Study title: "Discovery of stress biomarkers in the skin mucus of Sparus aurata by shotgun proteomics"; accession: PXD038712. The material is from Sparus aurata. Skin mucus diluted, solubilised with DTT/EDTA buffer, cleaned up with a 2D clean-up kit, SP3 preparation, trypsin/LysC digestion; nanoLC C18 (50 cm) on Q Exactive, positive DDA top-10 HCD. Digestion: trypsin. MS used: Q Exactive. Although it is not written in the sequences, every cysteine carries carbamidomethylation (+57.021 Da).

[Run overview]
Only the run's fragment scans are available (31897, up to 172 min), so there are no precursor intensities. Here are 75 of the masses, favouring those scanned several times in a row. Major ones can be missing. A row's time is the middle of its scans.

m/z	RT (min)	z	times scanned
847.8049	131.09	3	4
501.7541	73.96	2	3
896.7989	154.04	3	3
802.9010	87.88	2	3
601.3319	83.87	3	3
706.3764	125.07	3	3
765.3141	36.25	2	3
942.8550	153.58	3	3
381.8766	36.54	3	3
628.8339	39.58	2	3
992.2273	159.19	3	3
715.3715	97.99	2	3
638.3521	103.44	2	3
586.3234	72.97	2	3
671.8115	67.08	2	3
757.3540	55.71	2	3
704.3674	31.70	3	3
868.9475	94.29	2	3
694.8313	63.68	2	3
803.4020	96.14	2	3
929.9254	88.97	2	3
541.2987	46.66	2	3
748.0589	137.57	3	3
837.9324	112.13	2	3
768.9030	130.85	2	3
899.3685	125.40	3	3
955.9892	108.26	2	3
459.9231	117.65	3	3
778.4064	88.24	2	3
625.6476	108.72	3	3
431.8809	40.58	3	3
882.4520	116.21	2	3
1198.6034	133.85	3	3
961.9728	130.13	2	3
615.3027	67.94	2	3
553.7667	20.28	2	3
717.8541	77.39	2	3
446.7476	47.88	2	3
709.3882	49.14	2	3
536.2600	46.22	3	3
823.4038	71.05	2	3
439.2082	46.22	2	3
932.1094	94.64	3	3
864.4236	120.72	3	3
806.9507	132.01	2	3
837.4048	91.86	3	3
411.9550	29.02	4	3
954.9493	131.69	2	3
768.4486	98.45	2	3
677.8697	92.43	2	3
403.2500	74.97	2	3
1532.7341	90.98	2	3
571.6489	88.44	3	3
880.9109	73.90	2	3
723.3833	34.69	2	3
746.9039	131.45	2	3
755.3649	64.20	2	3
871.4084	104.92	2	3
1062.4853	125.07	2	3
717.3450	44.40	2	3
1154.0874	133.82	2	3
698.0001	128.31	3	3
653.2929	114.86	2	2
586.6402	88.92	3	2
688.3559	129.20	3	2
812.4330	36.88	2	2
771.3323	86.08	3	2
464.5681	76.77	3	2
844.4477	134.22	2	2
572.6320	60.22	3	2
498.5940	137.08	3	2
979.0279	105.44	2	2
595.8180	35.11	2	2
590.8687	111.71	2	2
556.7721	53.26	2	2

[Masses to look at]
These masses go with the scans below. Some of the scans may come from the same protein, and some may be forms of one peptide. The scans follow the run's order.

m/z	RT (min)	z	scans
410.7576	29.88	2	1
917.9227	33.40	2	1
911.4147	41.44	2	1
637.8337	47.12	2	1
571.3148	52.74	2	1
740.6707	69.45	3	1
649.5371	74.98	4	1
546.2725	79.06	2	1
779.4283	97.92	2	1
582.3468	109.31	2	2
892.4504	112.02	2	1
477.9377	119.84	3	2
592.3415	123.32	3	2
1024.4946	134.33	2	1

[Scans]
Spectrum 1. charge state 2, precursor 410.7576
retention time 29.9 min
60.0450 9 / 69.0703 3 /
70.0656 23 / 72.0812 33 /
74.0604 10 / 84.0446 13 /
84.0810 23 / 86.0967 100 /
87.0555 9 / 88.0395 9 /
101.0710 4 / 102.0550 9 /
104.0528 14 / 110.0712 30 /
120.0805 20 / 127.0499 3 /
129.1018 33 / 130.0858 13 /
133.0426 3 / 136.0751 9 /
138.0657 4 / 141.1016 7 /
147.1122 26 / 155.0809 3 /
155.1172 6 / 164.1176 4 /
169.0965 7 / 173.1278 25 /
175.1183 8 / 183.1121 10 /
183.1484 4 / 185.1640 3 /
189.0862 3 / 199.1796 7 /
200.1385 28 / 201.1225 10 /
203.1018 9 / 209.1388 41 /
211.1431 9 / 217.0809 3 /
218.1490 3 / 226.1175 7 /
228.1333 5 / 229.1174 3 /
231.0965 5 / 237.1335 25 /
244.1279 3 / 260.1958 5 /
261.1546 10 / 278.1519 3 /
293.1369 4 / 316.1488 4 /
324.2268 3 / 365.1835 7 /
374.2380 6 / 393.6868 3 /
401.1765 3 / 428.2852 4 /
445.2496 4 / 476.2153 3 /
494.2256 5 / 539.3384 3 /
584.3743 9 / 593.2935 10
Assigned peaks: 147.1122 [y1 +K]; 261.1546 [y2 +N]; 374.2380 [y3 +L]; 584.3743 [y5 +PL]; 237.1335 [b2 +HV]; 129.1018 [y1-18]; 130.0858 [y1-17]; 244.1279 [y2-17]; 209.1388 [a2]; 183.1484 [internal PL-28]; 200.1385 [internal LN-28]; 211.1431 [internal PL]; 228.1333 [internal LN]; 324.2268 [internal PLL]; 70.0656 [imm(P)]; 72.0812 [imm(V)]; 84.0810 [imm(K-17)]; 86.0967 [imm(L/I)]; 87.0555 [imm(N)]; 110.0712 [imm(H)]
Top hit: HVPLLNK, 95%
Protein: Phosphoinositide phospholipase C (PLCD1, A0A671YCM3)

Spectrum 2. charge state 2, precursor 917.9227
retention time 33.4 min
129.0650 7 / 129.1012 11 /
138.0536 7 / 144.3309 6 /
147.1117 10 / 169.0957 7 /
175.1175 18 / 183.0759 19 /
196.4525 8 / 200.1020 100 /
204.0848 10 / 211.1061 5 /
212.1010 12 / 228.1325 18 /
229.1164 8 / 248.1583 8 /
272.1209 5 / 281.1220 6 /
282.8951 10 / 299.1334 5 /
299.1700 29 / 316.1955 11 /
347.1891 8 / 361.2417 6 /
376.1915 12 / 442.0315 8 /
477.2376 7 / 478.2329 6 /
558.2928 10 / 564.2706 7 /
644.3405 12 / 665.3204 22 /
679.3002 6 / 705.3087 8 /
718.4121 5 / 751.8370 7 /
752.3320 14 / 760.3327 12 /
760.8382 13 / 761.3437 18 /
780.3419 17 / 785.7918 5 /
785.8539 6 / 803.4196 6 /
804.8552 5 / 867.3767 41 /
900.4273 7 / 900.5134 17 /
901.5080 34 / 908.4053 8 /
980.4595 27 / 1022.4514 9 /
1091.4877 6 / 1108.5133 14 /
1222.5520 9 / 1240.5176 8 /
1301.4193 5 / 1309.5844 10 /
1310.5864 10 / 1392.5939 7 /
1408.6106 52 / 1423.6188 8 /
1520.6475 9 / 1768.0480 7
Assigned peaks: 147.1117 [y1 +K]; 347.1891 [y3 +AE]; 478.2329 [y4 +M]; 679.3002 [y6 +NS]; 908.4053 [y8 +TQ]; 1022.4514 [y9 +N]; 1240.5176 [y11 +SM]; 1408.6106 [y13 +PA]; 200.1020 [b2 +AQ]; 299.1700 [b3 +V]; 129.1012 [y1-18]; 760.3327 [y14-17^2]; 183.0759 [b2-17]; 665.3204 [b7-17]; 760.8382 [y14-17^2 M+1]; 761.3437 [y14-17^2 M+2]
Top hit: AQVQPASMNTQNSMAEK, 99%
Protein: Septin 12 (septin12, A0A671VQX8)

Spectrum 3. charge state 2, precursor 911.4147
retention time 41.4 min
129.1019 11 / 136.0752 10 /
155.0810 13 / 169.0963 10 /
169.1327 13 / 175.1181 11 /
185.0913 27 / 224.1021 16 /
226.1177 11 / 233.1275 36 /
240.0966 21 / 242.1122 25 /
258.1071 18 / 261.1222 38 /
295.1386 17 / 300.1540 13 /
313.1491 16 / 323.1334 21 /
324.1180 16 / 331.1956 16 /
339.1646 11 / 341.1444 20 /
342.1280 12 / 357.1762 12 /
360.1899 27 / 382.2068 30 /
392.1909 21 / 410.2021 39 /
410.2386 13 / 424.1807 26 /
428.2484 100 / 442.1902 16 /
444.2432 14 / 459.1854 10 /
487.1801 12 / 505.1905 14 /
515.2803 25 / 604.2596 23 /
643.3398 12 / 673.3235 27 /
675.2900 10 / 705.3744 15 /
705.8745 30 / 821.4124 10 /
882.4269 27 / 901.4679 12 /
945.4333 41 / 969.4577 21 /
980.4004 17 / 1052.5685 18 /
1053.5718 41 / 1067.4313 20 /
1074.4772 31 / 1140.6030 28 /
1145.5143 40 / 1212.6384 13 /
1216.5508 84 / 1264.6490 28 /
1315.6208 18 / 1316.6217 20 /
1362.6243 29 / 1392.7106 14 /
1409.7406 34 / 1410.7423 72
Assigned peaks: 175.1181 [y1 +R]; 673.3235 [y6]; 945.4333 [y9 +GNT]; 1074.4772 [y10 +E]; 1145.5143 [y11 +A]; 1216.5508 [y12 +A]; 1315.6208 [y13 +V]; 342.1280 [b3 +EDP]; 505.1905 [b4 +Y]; 604.2596 [b5 +V]; 675.2900 [b6 +A]; 324.1180 [b3-18]; 487.1801 [b4-18]; 240.0966 [internal AEG-18]; 258.1071 [internal AEG]; 295.1386 [internal NTP-18]; 313.1491 [internal NTP]; 360.1899 [internal PYV]; 442.1902 [internal NTPE]; 136.0752 [imm(Y)]; 1316.6217 [y13 M+1]
Top hit: EDPYVAAEGNTPEQGSR at M+2, 99%
Protein: Coiled-coil domain containing 9 (CCDC9, A0A671WIB6)

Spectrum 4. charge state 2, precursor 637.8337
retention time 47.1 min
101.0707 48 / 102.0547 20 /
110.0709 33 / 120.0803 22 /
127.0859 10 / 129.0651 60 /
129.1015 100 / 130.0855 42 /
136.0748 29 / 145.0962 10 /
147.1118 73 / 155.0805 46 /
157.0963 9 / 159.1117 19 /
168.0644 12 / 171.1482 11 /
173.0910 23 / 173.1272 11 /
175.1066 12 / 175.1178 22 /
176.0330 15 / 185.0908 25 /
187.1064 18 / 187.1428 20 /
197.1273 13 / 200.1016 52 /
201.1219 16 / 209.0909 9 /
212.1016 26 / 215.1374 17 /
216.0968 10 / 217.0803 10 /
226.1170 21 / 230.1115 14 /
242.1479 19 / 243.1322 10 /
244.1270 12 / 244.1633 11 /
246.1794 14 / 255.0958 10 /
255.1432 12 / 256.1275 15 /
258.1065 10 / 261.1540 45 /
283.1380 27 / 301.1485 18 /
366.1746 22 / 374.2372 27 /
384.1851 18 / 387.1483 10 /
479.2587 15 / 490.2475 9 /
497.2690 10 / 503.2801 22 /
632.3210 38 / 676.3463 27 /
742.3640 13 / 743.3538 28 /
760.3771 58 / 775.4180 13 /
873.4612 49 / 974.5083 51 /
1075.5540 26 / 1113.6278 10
Assigned peaks: 147.1118 [y1 +K]; 261.1540 [y2 +N]; 374.2372 [y3 +L]; 503.2801 [y4 +E]; 632.3210 [y5 +E]; 760.3771 [y6 +Q]; 873.4612 [y7 +L]; 974.5083 [y8 +T]; 1075.5540 [y9 +T]; 129.0651 [b2 +AG]; 200.1016 [b3 +A]; 301.1485 [b4 +T]; 129.1015 [y1-18]; 130.0855 [y1-17]; 244.1270 [y2-17]; 742.3640 [y6-18]; 743.3538 [y6-17]; 283.1380 [b4-18]; 384.1851 [b5-18]; 497.2690 [b6-18]; 101.0707 [a2]; 145.0962 [internal AT-28]; 155.0805 [internal AT-18]; 173.0910 [internal AT]; 187.1428 [internal TL-28]; 197.1273 [internal TL-18]; 212.1016 [internal GAT-18]; 215.1374 [internal TL]; 230.1115 [internal GAT]; 242.1479 [internal LQ]; 243.1322 [internal EL]; 258.1065 [internal QE]; 387.1483 [internal QEE]; 102.0547 [imm(E)]
Top hit: AGATTLQEELNK, 99%
Protein: Early endosome antigen 1 (EEA1, A0A671X967)

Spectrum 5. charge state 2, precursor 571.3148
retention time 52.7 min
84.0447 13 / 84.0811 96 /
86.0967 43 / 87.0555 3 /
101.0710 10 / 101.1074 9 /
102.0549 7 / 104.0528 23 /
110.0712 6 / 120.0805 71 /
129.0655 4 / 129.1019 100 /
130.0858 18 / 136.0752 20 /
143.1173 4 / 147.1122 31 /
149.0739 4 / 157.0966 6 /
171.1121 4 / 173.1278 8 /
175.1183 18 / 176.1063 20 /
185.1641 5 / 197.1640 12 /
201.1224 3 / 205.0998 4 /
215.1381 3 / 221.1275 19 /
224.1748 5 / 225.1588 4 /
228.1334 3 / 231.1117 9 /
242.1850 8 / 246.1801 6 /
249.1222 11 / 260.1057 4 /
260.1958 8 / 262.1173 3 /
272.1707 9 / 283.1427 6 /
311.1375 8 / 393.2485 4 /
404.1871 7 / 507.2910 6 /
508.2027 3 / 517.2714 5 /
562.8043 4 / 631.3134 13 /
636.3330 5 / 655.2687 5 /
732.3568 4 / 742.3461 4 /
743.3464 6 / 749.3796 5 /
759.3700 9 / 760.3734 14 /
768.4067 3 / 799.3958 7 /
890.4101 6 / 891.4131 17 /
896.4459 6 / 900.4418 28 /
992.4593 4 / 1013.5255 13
Assigned peaks: 147.1122 [y1 +K]; 246.1801 [y2 +V]; 393.2485 [y3 +F]; 507.2910 [y4 +N]; 636.3330 [y5 +E]; 799.3958 [y6 +Y]; 900.4418 [y7 +T]; 1013.5255 [y8 +L]; 242.1850 [b2 +KL]; 749.3796 [b6]; 896.4459 [b7 +F]; 129.1019 [y1-18]; 130.0858 [y1-17]; 224.1748 [b2-18]; 225.1588 [b2-17]; 732.3568 [b6-17]; 101.1074 [a1]; 562.8043 [prec-17^2]; 508.2027 [internal TYEN]; 84.0447 [imm(E-18)]; 84.0811 [imm(K-17)]; 86.0967 [imm(L/I)]; 87.0555 [imm(N)]; 102.0549 [imm(E)]; 120.0805 [imm(F)]; 136.0752 [imm(Y)]
Top hit: KLTYENFVK, 99%
Protein: Leukocyte elastase inhibitor (LOC115569725, A0A671Z3M0)
Looks chimeric with: FTMQNLNDR, 2+, precursor 569.77. Ions: 175.1183 [y1]; 249.1222 [b2]; 404.1871 [y3]; 517.2714 [y4]; 631.3134 [y5]; 759.3700 [y6]; 890.4101 [y7]

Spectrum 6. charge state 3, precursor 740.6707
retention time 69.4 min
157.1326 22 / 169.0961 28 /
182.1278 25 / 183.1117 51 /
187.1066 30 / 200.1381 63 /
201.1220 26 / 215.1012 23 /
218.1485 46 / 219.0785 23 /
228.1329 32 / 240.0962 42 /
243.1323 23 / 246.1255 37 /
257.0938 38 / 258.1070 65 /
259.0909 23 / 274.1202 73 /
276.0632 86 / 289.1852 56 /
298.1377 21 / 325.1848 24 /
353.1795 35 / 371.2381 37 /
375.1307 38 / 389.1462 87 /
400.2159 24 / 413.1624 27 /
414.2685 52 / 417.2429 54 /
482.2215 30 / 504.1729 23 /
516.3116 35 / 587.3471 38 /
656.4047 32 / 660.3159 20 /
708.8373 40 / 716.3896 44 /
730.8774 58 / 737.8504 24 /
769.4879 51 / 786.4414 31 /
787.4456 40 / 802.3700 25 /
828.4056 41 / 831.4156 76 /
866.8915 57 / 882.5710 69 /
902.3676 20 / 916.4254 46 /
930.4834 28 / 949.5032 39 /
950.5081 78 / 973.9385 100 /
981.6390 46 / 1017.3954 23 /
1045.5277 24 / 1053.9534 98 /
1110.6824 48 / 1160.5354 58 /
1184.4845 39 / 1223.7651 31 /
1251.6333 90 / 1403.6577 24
Assigned peaks: 218.1485 [y2 +AK]; 289.1852 [y3 +A]; 417.2429 [y4 +Q]; 516.3116 [y5 +V]; 587.3471 [y6 +A]; 716.3896 [y7 +E]; 831.4156 [y8 +D]; 930.4834 [y9 +V]; 1160.5354 [y11 +DD]; 1403.6577 [y13 +DK]; 737.8504 [y14^2 +A]; 802.3700 [y15^2 +E]; 866.8915 [y16^2 +E]; 916.4254 [y17^2 +V]; 973.9385 [y18^2 +D]; 1053.9534 [y19^2 +C]; 274.1202 [b2 +IC]; 389.1462 [b3 +D]; 200.1381 [y2-18]; 201.1220 [y2-17]; 400.2159 [y4-17]; 246.1255 [a2]; 187.1066 [internal DV-28]; 215.1012 [internal DV]; 228.1329 [internal VQ]; 259.0909 [internal EE]; 276.0632 [internal CD]; 375.1307 [internal CDV]; 504.1729 [internal CDVE]
Top hit: ICDVEEADKDDVDEAVQAAK, 99%
Protein: Aldehyde dehydrogenase 1 family, member A3 (ALDH1A3, A0A671V356)

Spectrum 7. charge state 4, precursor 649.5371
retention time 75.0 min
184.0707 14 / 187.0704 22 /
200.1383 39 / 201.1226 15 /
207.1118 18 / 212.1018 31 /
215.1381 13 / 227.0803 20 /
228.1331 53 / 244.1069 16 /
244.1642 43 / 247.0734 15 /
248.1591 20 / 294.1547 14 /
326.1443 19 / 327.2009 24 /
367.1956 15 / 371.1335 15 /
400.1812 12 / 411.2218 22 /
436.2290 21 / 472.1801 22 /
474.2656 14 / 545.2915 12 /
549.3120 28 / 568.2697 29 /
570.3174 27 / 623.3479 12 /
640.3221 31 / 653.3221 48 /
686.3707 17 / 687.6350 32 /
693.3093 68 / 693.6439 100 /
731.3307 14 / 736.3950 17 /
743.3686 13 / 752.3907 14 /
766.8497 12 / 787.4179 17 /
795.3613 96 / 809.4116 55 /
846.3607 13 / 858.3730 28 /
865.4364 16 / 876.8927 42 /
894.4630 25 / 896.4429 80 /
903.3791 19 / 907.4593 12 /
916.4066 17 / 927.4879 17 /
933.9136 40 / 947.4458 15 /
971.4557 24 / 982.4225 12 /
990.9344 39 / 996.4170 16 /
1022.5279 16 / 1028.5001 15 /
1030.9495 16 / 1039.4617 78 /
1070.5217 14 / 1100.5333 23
Assigned peaks: no ion series assigned
Top hit: unidentified

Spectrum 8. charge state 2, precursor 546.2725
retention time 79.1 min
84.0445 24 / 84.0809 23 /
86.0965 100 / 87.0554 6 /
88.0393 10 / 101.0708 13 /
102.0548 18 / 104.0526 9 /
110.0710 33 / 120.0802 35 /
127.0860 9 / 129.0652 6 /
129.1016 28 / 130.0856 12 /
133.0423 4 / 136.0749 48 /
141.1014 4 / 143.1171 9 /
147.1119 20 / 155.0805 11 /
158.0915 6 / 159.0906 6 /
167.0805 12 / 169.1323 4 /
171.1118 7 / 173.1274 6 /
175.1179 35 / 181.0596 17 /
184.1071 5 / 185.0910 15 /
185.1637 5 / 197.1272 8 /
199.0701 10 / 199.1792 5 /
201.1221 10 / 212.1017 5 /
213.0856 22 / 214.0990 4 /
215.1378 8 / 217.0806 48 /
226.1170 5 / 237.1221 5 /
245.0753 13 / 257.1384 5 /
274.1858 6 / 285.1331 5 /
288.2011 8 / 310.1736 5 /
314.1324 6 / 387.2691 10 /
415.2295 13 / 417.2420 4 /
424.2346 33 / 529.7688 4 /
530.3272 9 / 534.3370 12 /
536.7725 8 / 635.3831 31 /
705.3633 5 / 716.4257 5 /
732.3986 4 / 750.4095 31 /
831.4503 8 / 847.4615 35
Assigned peaks: 175.1179 [y1 +R]; 274.1858 [y2 +V]; 387.2691 [y3 +L]; 534.3370 [y4 +F]; 635.3831 [y5 +T]; 750.4095 [y6 +D]; 847.4615 [y7 +P]; 424.2346 [y7^2]; 245.0753 [b2 +DE]; 158.0915 [y1-17]; 732.3986 [y6-18]; 415.2295 [y7-18^2]; 88.0393 [a1]; 217.0806 [a2]; 314.1324 [a3]; 185.0910 [internal PD-28]; 213.0856 [internal PD]; 84.0445 [imm(E-18)]; 86.0965 [imm(L/I)]; 102.0548 [imm(E)]; 120.0802 [imm(F)]
Top hit: DEPDTFLVR, 99%
Protein: protein-tyrosine-phosphatase (PTPN6, A0A671WLW3)

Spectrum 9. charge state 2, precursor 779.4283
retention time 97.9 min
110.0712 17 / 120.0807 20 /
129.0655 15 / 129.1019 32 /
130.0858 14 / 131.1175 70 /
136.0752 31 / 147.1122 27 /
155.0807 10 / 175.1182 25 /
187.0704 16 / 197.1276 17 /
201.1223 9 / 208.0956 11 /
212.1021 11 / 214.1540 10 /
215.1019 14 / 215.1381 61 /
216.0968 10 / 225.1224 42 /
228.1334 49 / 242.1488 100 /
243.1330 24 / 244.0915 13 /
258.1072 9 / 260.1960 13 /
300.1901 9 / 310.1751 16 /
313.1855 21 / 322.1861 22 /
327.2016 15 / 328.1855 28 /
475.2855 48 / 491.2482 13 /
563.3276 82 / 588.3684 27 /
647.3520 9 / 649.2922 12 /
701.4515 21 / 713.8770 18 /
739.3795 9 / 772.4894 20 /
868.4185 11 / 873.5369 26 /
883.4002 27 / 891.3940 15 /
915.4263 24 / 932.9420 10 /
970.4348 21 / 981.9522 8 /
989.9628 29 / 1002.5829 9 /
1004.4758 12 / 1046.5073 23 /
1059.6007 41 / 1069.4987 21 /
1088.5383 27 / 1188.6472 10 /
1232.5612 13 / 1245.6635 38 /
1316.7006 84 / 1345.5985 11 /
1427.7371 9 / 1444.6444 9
Assigned peaks: 147.1122 [y1 +K]; 260.1960 [y2 +L]; 475.2855 [y4 +SQ]; 588.3684 [y5 +L]; 701.4515 [y6 +L]; 772.4894 [y7 +A]; 873.5369 [y8 +T]; 1002.5829 [y9 +E]; 1059.6007 [y10 +G]; 1188.6472 [y11 +E]; 1245.6635 [y12 +G]; 1316.7006 [y13 +A]; 242.1488 [b2 +IQ]; 313.1855 [b3 +A]; 129.1019 [y1-18]; 130.0858 [y1-17]; 1427.7371 [y14-17]; 713.8770 [y14-18^2]; 225.1224 [b2-17]; 214.1540 [a2]; 244.0915 [internal GEG]; 258.1072 [internal AGE]
Top hit: IQAGEGETALLSQLK, 99%
Protein: Early endosome antigen 1 (EEA1, A0A671X967)

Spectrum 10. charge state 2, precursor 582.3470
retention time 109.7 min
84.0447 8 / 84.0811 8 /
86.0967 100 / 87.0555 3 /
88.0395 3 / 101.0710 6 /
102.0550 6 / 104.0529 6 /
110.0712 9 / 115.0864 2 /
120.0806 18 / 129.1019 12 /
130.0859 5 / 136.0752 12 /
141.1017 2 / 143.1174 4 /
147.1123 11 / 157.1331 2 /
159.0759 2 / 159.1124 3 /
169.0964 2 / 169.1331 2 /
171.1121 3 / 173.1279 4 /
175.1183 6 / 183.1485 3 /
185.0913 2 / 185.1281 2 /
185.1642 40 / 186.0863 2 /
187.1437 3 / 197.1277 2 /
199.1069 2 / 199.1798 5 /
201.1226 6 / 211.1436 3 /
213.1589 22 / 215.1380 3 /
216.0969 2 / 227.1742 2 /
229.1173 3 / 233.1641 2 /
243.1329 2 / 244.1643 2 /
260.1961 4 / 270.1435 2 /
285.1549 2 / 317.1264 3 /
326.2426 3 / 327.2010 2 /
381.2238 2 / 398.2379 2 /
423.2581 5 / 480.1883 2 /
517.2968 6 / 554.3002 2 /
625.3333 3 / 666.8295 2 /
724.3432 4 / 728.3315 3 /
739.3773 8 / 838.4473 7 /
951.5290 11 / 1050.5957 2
Assigned peaks: 147.1123 [y1 +K]; 260.1961 [y2 +L]; 423.2581 [y3 +Y]; 554.3002 [y4 +M]; 625.3333 [y5 +A]; 739.3773 [y6 +N]; 838.4473 [y7 +V]; 951.5290 [y8 +L]; 1050.5957 [y9 +V]; 213.1589 [b2 +LV]; 326.2426 [b3 +L]; 129.1019 [y1-18]; 130.0859 [y1-17]; 185.1642 [a2]; 186.0863 [internal NA]; 285.1549 [internal VNA]; 317.1264 [internal NAM]; 327.2010 [internal LVN]; 398.2379 [internal LVNA]; 480.1883 [internal NAMY]; 84.0811 [imm(K-17)]; 86.0967 [imm(L/I)]; 87.0555 [imm(N)]; 104.0529 [imm(M)]; 136.0752 [imm(Y)]
Top hit: LVLVNAMYLK, 99%
Protein: Leukocyte elastase inhibitor (LOC115569725, A0A671Z3M0)

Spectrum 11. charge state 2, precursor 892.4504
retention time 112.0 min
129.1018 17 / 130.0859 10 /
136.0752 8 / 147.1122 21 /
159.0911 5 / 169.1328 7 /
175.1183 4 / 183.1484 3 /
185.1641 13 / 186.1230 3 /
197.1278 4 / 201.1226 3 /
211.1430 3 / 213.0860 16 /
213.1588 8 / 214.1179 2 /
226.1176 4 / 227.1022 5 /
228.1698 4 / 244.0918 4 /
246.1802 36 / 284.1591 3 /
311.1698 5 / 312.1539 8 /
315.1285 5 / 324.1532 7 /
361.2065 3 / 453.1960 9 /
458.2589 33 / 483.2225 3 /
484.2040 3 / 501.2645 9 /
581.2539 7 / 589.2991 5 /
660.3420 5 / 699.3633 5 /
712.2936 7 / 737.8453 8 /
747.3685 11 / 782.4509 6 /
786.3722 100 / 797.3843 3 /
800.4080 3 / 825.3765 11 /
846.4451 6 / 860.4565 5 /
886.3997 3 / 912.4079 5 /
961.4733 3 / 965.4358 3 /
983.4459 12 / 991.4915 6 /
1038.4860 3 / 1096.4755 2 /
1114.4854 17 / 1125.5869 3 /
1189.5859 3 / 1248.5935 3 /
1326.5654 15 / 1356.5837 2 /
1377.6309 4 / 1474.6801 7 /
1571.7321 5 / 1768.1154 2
Assigned peaks: 147.1122 [y1 +K]; 246.1802 [y2 +V]; 361.2065 [y3 +D]; 458.2589 [y4 +P]; 589.2991 [y5 +M]; 660.3420 [y6 +A]; 747.3685 [y7 +S]; 860.4565 [y8 +I]; 991.4915 [y9 +M]; 1248.5935 [y11 +EQ]; 1377.6309 [y12 +E]; 1474.6801 [y13 +P]; 737.8453 [y13^2]; 1571.7321 [y14 +P]; 786.3722 [y14^2]; 213.1588 [b2 +VL]; 129.1018 [y1-18]; 130.0859 [y1-17]; 228.1698 [y2-18]; 185.1641 [a2]; 183.1484 [internal LP-28]; 201.1226 [internal IS]; 211.1430 [internal LP]; 213.0860 [internal PD]; 227.1022 [internal PE]; 312.1539 [internal PDV]; 324.1532 [internal PPE]; 453.1960 [internal PPEE]; 484.2040 [internal PEEQ]; 581.2539 [internal PPEEQ]; 712.2936 [internal PPEEQM]
Top hit: VLPPEEQMISAMPDVK, 99%
Protein: Protein phosphatase 1G (PPM1G, A0A671YMP4)

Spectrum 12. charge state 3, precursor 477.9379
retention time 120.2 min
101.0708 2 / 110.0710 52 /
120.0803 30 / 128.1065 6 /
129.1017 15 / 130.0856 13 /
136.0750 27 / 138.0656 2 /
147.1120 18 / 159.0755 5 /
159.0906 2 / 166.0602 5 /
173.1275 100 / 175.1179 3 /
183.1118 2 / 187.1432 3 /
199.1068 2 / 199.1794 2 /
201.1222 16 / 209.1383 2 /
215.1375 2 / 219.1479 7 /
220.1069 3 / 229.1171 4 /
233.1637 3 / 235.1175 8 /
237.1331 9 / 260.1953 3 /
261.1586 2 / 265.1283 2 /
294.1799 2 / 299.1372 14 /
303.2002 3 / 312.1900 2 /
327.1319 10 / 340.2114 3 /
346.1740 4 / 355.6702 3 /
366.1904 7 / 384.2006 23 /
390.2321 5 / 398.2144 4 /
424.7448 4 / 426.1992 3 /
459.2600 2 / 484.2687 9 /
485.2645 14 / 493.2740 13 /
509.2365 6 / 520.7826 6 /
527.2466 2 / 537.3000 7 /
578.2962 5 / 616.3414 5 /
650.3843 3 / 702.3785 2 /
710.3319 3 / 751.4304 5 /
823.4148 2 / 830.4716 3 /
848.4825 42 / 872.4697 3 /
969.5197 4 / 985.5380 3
Assigned peaks: 147.1120 [y1 +K]; 303.2002 [y3 +GV]; 390.2321 [y4 +S]; 537.3000 [y5 +F]; 650.3843 [y6 +I]; 751.4304 [y7 +T]; 848.4825 [y8 +P]; 424.7448 [y8^2]; 985.5380 [y9 +H]; 493.2740 [y9^2]; 616.3414 [y11^2 +FV]; 201.1222 [b2 +SL]; 129.1017 [y1-18]; 130.0856 [y1-17]; 830.4716 [y8-18]; 484.2687 [y9-18^2]; 183.1118 [b2-18]; 173.1275 [a2]; 187.1432 [internal TI-28]; 199.1068 [internal PT]; 209.1383 [internal VH-28]; 215.1375 [internal TI]; 233.1637 [internal LF-28]; 235.1175 [internal HP]; 237.1331 [internal VH]; 261.1586 [internal LF]; 294.1799 [internal PTI-18]; 312.1900 [internal PTI]; 384.2006 [internal FVH]; 459.2600 [internal PTIF]; 110.0710 [imm(H)]; 120.0803 [imm(F)]
Top hit: SLFVHPTIFSGVK, 99%
Protein: Aldehyde dehydrogenase 1 family, member A3 (ALDH1A3, A0A671V356)
Looks chimeric with: YYVTIIDAPGHRDFIK, 4+, precursor 477.76. Ions: 260.1953 [y2]; 327.1319 [b2]; 426.1992 [b3]; 527.2466 [b4]; 872.4697 [y7]; 969.5197 [y8]

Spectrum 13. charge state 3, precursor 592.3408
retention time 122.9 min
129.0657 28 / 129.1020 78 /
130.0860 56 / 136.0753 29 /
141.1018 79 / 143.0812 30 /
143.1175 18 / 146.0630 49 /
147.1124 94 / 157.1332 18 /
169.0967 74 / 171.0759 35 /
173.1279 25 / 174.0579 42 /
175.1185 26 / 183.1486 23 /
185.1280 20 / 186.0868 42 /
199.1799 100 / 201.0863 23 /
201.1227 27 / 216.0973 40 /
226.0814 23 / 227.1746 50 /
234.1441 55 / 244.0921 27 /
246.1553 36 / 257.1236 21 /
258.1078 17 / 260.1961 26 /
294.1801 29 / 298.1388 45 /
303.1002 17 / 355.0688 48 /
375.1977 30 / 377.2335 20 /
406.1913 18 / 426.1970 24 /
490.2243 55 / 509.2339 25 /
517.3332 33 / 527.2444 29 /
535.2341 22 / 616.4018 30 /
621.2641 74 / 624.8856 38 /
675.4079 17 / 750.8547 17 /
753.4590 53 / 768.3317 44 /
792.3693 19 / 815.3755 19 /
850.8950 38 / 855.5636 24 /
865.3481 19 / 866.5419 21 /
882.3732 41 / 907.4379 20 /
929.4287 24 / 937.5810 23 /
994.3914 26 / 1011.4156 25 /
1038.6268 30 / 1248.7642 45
Assigned peaks: 147.1124 [y1 +K]; 260.1961 [y2 +I]; 517.3332 [y5 +GSL]; 616.4018 [y6 +V]; 753.4590 [y7 +H]; 377.2335 [y7^2]; 866.5419 [y8 +L]; 937.5810 [y9 +A]; 1038.6268 [y10 +T]; 1248.7642 [y12 +PL]; 624.8856 [y12^2]; 675.4079 [y13^2 +T]; 169.0967 [b2 +PA]; 298.1388 [b3 +E]; 426.1970 [b4 +Q]; 527.2444 [b5 +T]; 129.1020 [y1-18]; 130.0860 [y1-17]; 509.2339 [b5-18]; 141.1018 [a2]
Top hit: PAEQTPLTALHVGSLIK, 99%
Protein: Aldehyde dehydrogenase 1 family, member A3 (ALDH1A3, A0A671V356)

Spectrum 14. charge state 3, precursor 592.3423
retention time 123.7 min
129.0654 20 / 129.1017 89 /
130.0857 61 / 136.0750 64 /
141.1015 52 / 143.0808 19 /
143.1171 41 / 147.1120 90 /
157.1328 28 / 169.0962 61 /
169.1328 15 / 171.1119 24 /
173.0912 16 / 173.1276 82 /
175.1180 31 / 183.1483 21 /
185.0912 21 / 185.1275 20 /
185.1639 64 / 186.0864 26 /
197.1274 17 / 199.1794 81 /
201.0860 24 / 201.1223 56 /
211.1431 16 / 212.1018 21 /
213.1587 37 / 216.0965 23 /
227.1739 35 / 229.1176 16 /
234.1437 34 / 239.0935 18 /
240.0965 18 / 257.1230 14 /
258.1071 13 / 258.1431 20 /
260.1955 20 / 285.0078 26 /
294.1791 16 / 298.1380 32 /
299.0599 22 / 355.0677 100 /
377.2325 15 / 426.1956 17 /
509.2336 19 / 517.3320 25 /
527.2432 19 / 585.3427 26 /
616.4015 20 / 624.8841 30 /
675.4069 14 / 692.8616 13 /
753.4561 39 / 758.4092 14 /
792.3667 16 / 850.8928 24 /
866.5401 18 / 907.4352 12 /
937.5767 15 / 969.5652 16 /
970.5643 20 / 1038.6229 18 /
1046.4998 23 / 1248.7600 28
Same precursor as scan 13. Recurring here: scan 13's y7, y7^2, y8, y9, y10, y12, y12^2 and y13^2.
Assigned peaks: 147.1120 [y1 +K]; 260.1955 [y2 +I]; 517.3320 [y5 +GSL]; 616.4015 [y6 +V]; 753.4561 [y7 +H]; 377.2325 [y7^2]; 866.5401 [y8 +L]; 937.5767 [y9 +A]; 1038.6229 [y10 +T]; 1248.7600 [y12 +PL]; 624.8841 [y12^2]; 675.4069 [y13^2 +T]; 169.0962 [b2 +PA]; 298.1380 [b3 +E]; 426.1956 [b4 +Q]; 527.2432 [b5 +T]; 758.4092 [b15^2]; 129.1017 [y1-18]; 130.0857 [y1-17]; 509.2336 [b5-18]; 692.8616 [b14-18^2]; 141.1015 [a2]; 258.1431 [internal GSL]
Top hit: PAEQTPLTALHVGSLIK, 99%
Protein: Aldehyde dehydrogenase 1 family, member A3 (ALDH1A3, A0A671V356)

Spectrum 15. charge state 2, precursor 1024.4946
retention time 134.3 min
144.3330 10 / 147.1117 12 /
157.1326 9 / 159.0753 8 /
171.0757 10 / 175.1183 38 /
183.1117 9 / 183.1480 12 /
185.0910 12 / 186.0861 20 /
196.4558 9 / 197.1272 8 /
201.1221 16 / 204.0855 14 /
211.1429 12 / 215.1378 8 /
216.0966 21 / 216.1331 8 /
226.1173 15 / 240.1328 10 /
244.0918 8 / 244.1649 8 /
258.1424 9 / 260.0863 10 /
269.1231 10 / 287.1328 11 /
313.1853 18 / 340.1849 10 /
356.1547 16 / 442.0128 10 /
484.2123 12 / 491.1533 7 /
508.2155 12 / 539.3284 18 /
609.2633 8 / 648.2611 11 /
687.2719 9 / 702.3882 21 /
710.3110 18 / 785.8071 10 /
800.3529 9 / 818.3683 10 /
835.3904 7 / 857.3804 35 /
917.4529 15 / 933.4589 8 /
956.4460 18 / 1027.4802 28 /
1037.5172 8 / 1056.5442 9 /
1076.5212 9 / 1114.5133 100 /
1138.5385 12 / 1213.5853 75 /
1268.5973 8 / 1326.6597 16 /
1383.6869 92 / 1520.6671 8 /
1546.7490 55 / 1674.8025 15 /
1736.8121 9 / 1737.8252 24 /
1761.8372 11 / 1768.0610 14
Assigned peaks: 175.1183 [y1 +R]; 508.2155 [y4 +SMD]; 609.2633 [y5 +T]; 710.3110 [y6 +T]; 857.3804 [y7 +F]; 956.4460 [y8 +V]; 1027.4802 [y9 +A]; 1114.5133 [y10 +S]; 1213.5853 [y11 +V]; 1326.6597 [y12 +L]; 1383.6869 [y13 +G]; 1546.7490 [y14 +Y]; 1674.8025 [y15 +Q]; 1761.8372 [y16 +S]; 186.0861 [b2 +AN]; 287.1328 [b3 +T]; 835.3904 [b8]; 269.1231 [b3-18]; 356.1547 [b4-18]; 484.2123 [b5-18]; 648.2611 [b6-17]; 818.3683 [b8-17]; 159.0753 [internal SA]; 216.0966 [internal NT]; 240.1328 [internal VSA-18]; 258.1424 [internal VSA]
Top hit: ANTSQYGLVSAVFTTSMDR, 99%
Protein: Aldehyde dehydrogenase 1 family, member A3 (ALDH1A3, A0A671V356)

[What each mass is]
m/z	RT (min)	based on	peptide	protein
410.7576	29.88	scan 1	HVPLLNK	PLCD1
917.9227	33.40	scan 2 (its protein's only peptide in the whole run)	AQVQPASMNTQNSMAEK	septin12 (rests on one peptide)
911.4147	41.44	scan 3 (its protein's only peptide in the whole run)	EDPYVAAEGNTPEQGSR at M+2	CCDC9 (rests on one peptide)
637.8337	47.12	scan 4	AGATTLQEELNK	EEA1
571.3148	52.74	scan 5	KLTYENFVK	Leukocyte elastase inhibitor (A0A671Z3M0)
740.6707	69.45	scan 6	ICDVEEADKDDVDEAVQAAK	ALDH1A3
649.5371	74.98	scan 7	unknown	-
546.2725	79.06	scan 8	DEPDTFLVR	PTPN6
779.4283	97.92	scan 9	IQAGEGETALLSQLK	EEA1
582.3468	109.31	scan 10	LVLVNAMYLK	Leukocyte elastase inhibitor (A0A671Z3M0)
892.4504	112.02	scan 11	VLPPEEQMISAMPDVK	PPM1G
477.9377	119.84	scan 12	SLFVHPTIFSGVK	ALDH1A3
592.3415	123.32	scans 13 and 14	PAEQTPLTALHVGSLIK	ALDH1A3
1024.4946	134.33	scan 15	ANTSQYGLVSAVFTTSMDR	ALDH1A3

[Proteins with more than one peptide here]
- Scans 4 and 9: 2 peptides of Early endosome antigen 1 (EEA1, A0A671X967). These scans cover residues 542-556 and 768-779 of its 1400 residues.
- Scans 5 and 10: 2 peptides of Leukocyte elastase inhibitor (LOC115569725, A0A671Z3M0). These scans cover residues 163-172 and 253-261 of its 388 residues.
- Scans 6, 12, 13, 14 and 15: 4 peptides of Aldehyde dehydrogenase 1 family, member A3 (ALDH1A3, A0A671V356). These scans cover residues 72-91, 216-232, 401-413 and 443-461 of its 522 residues.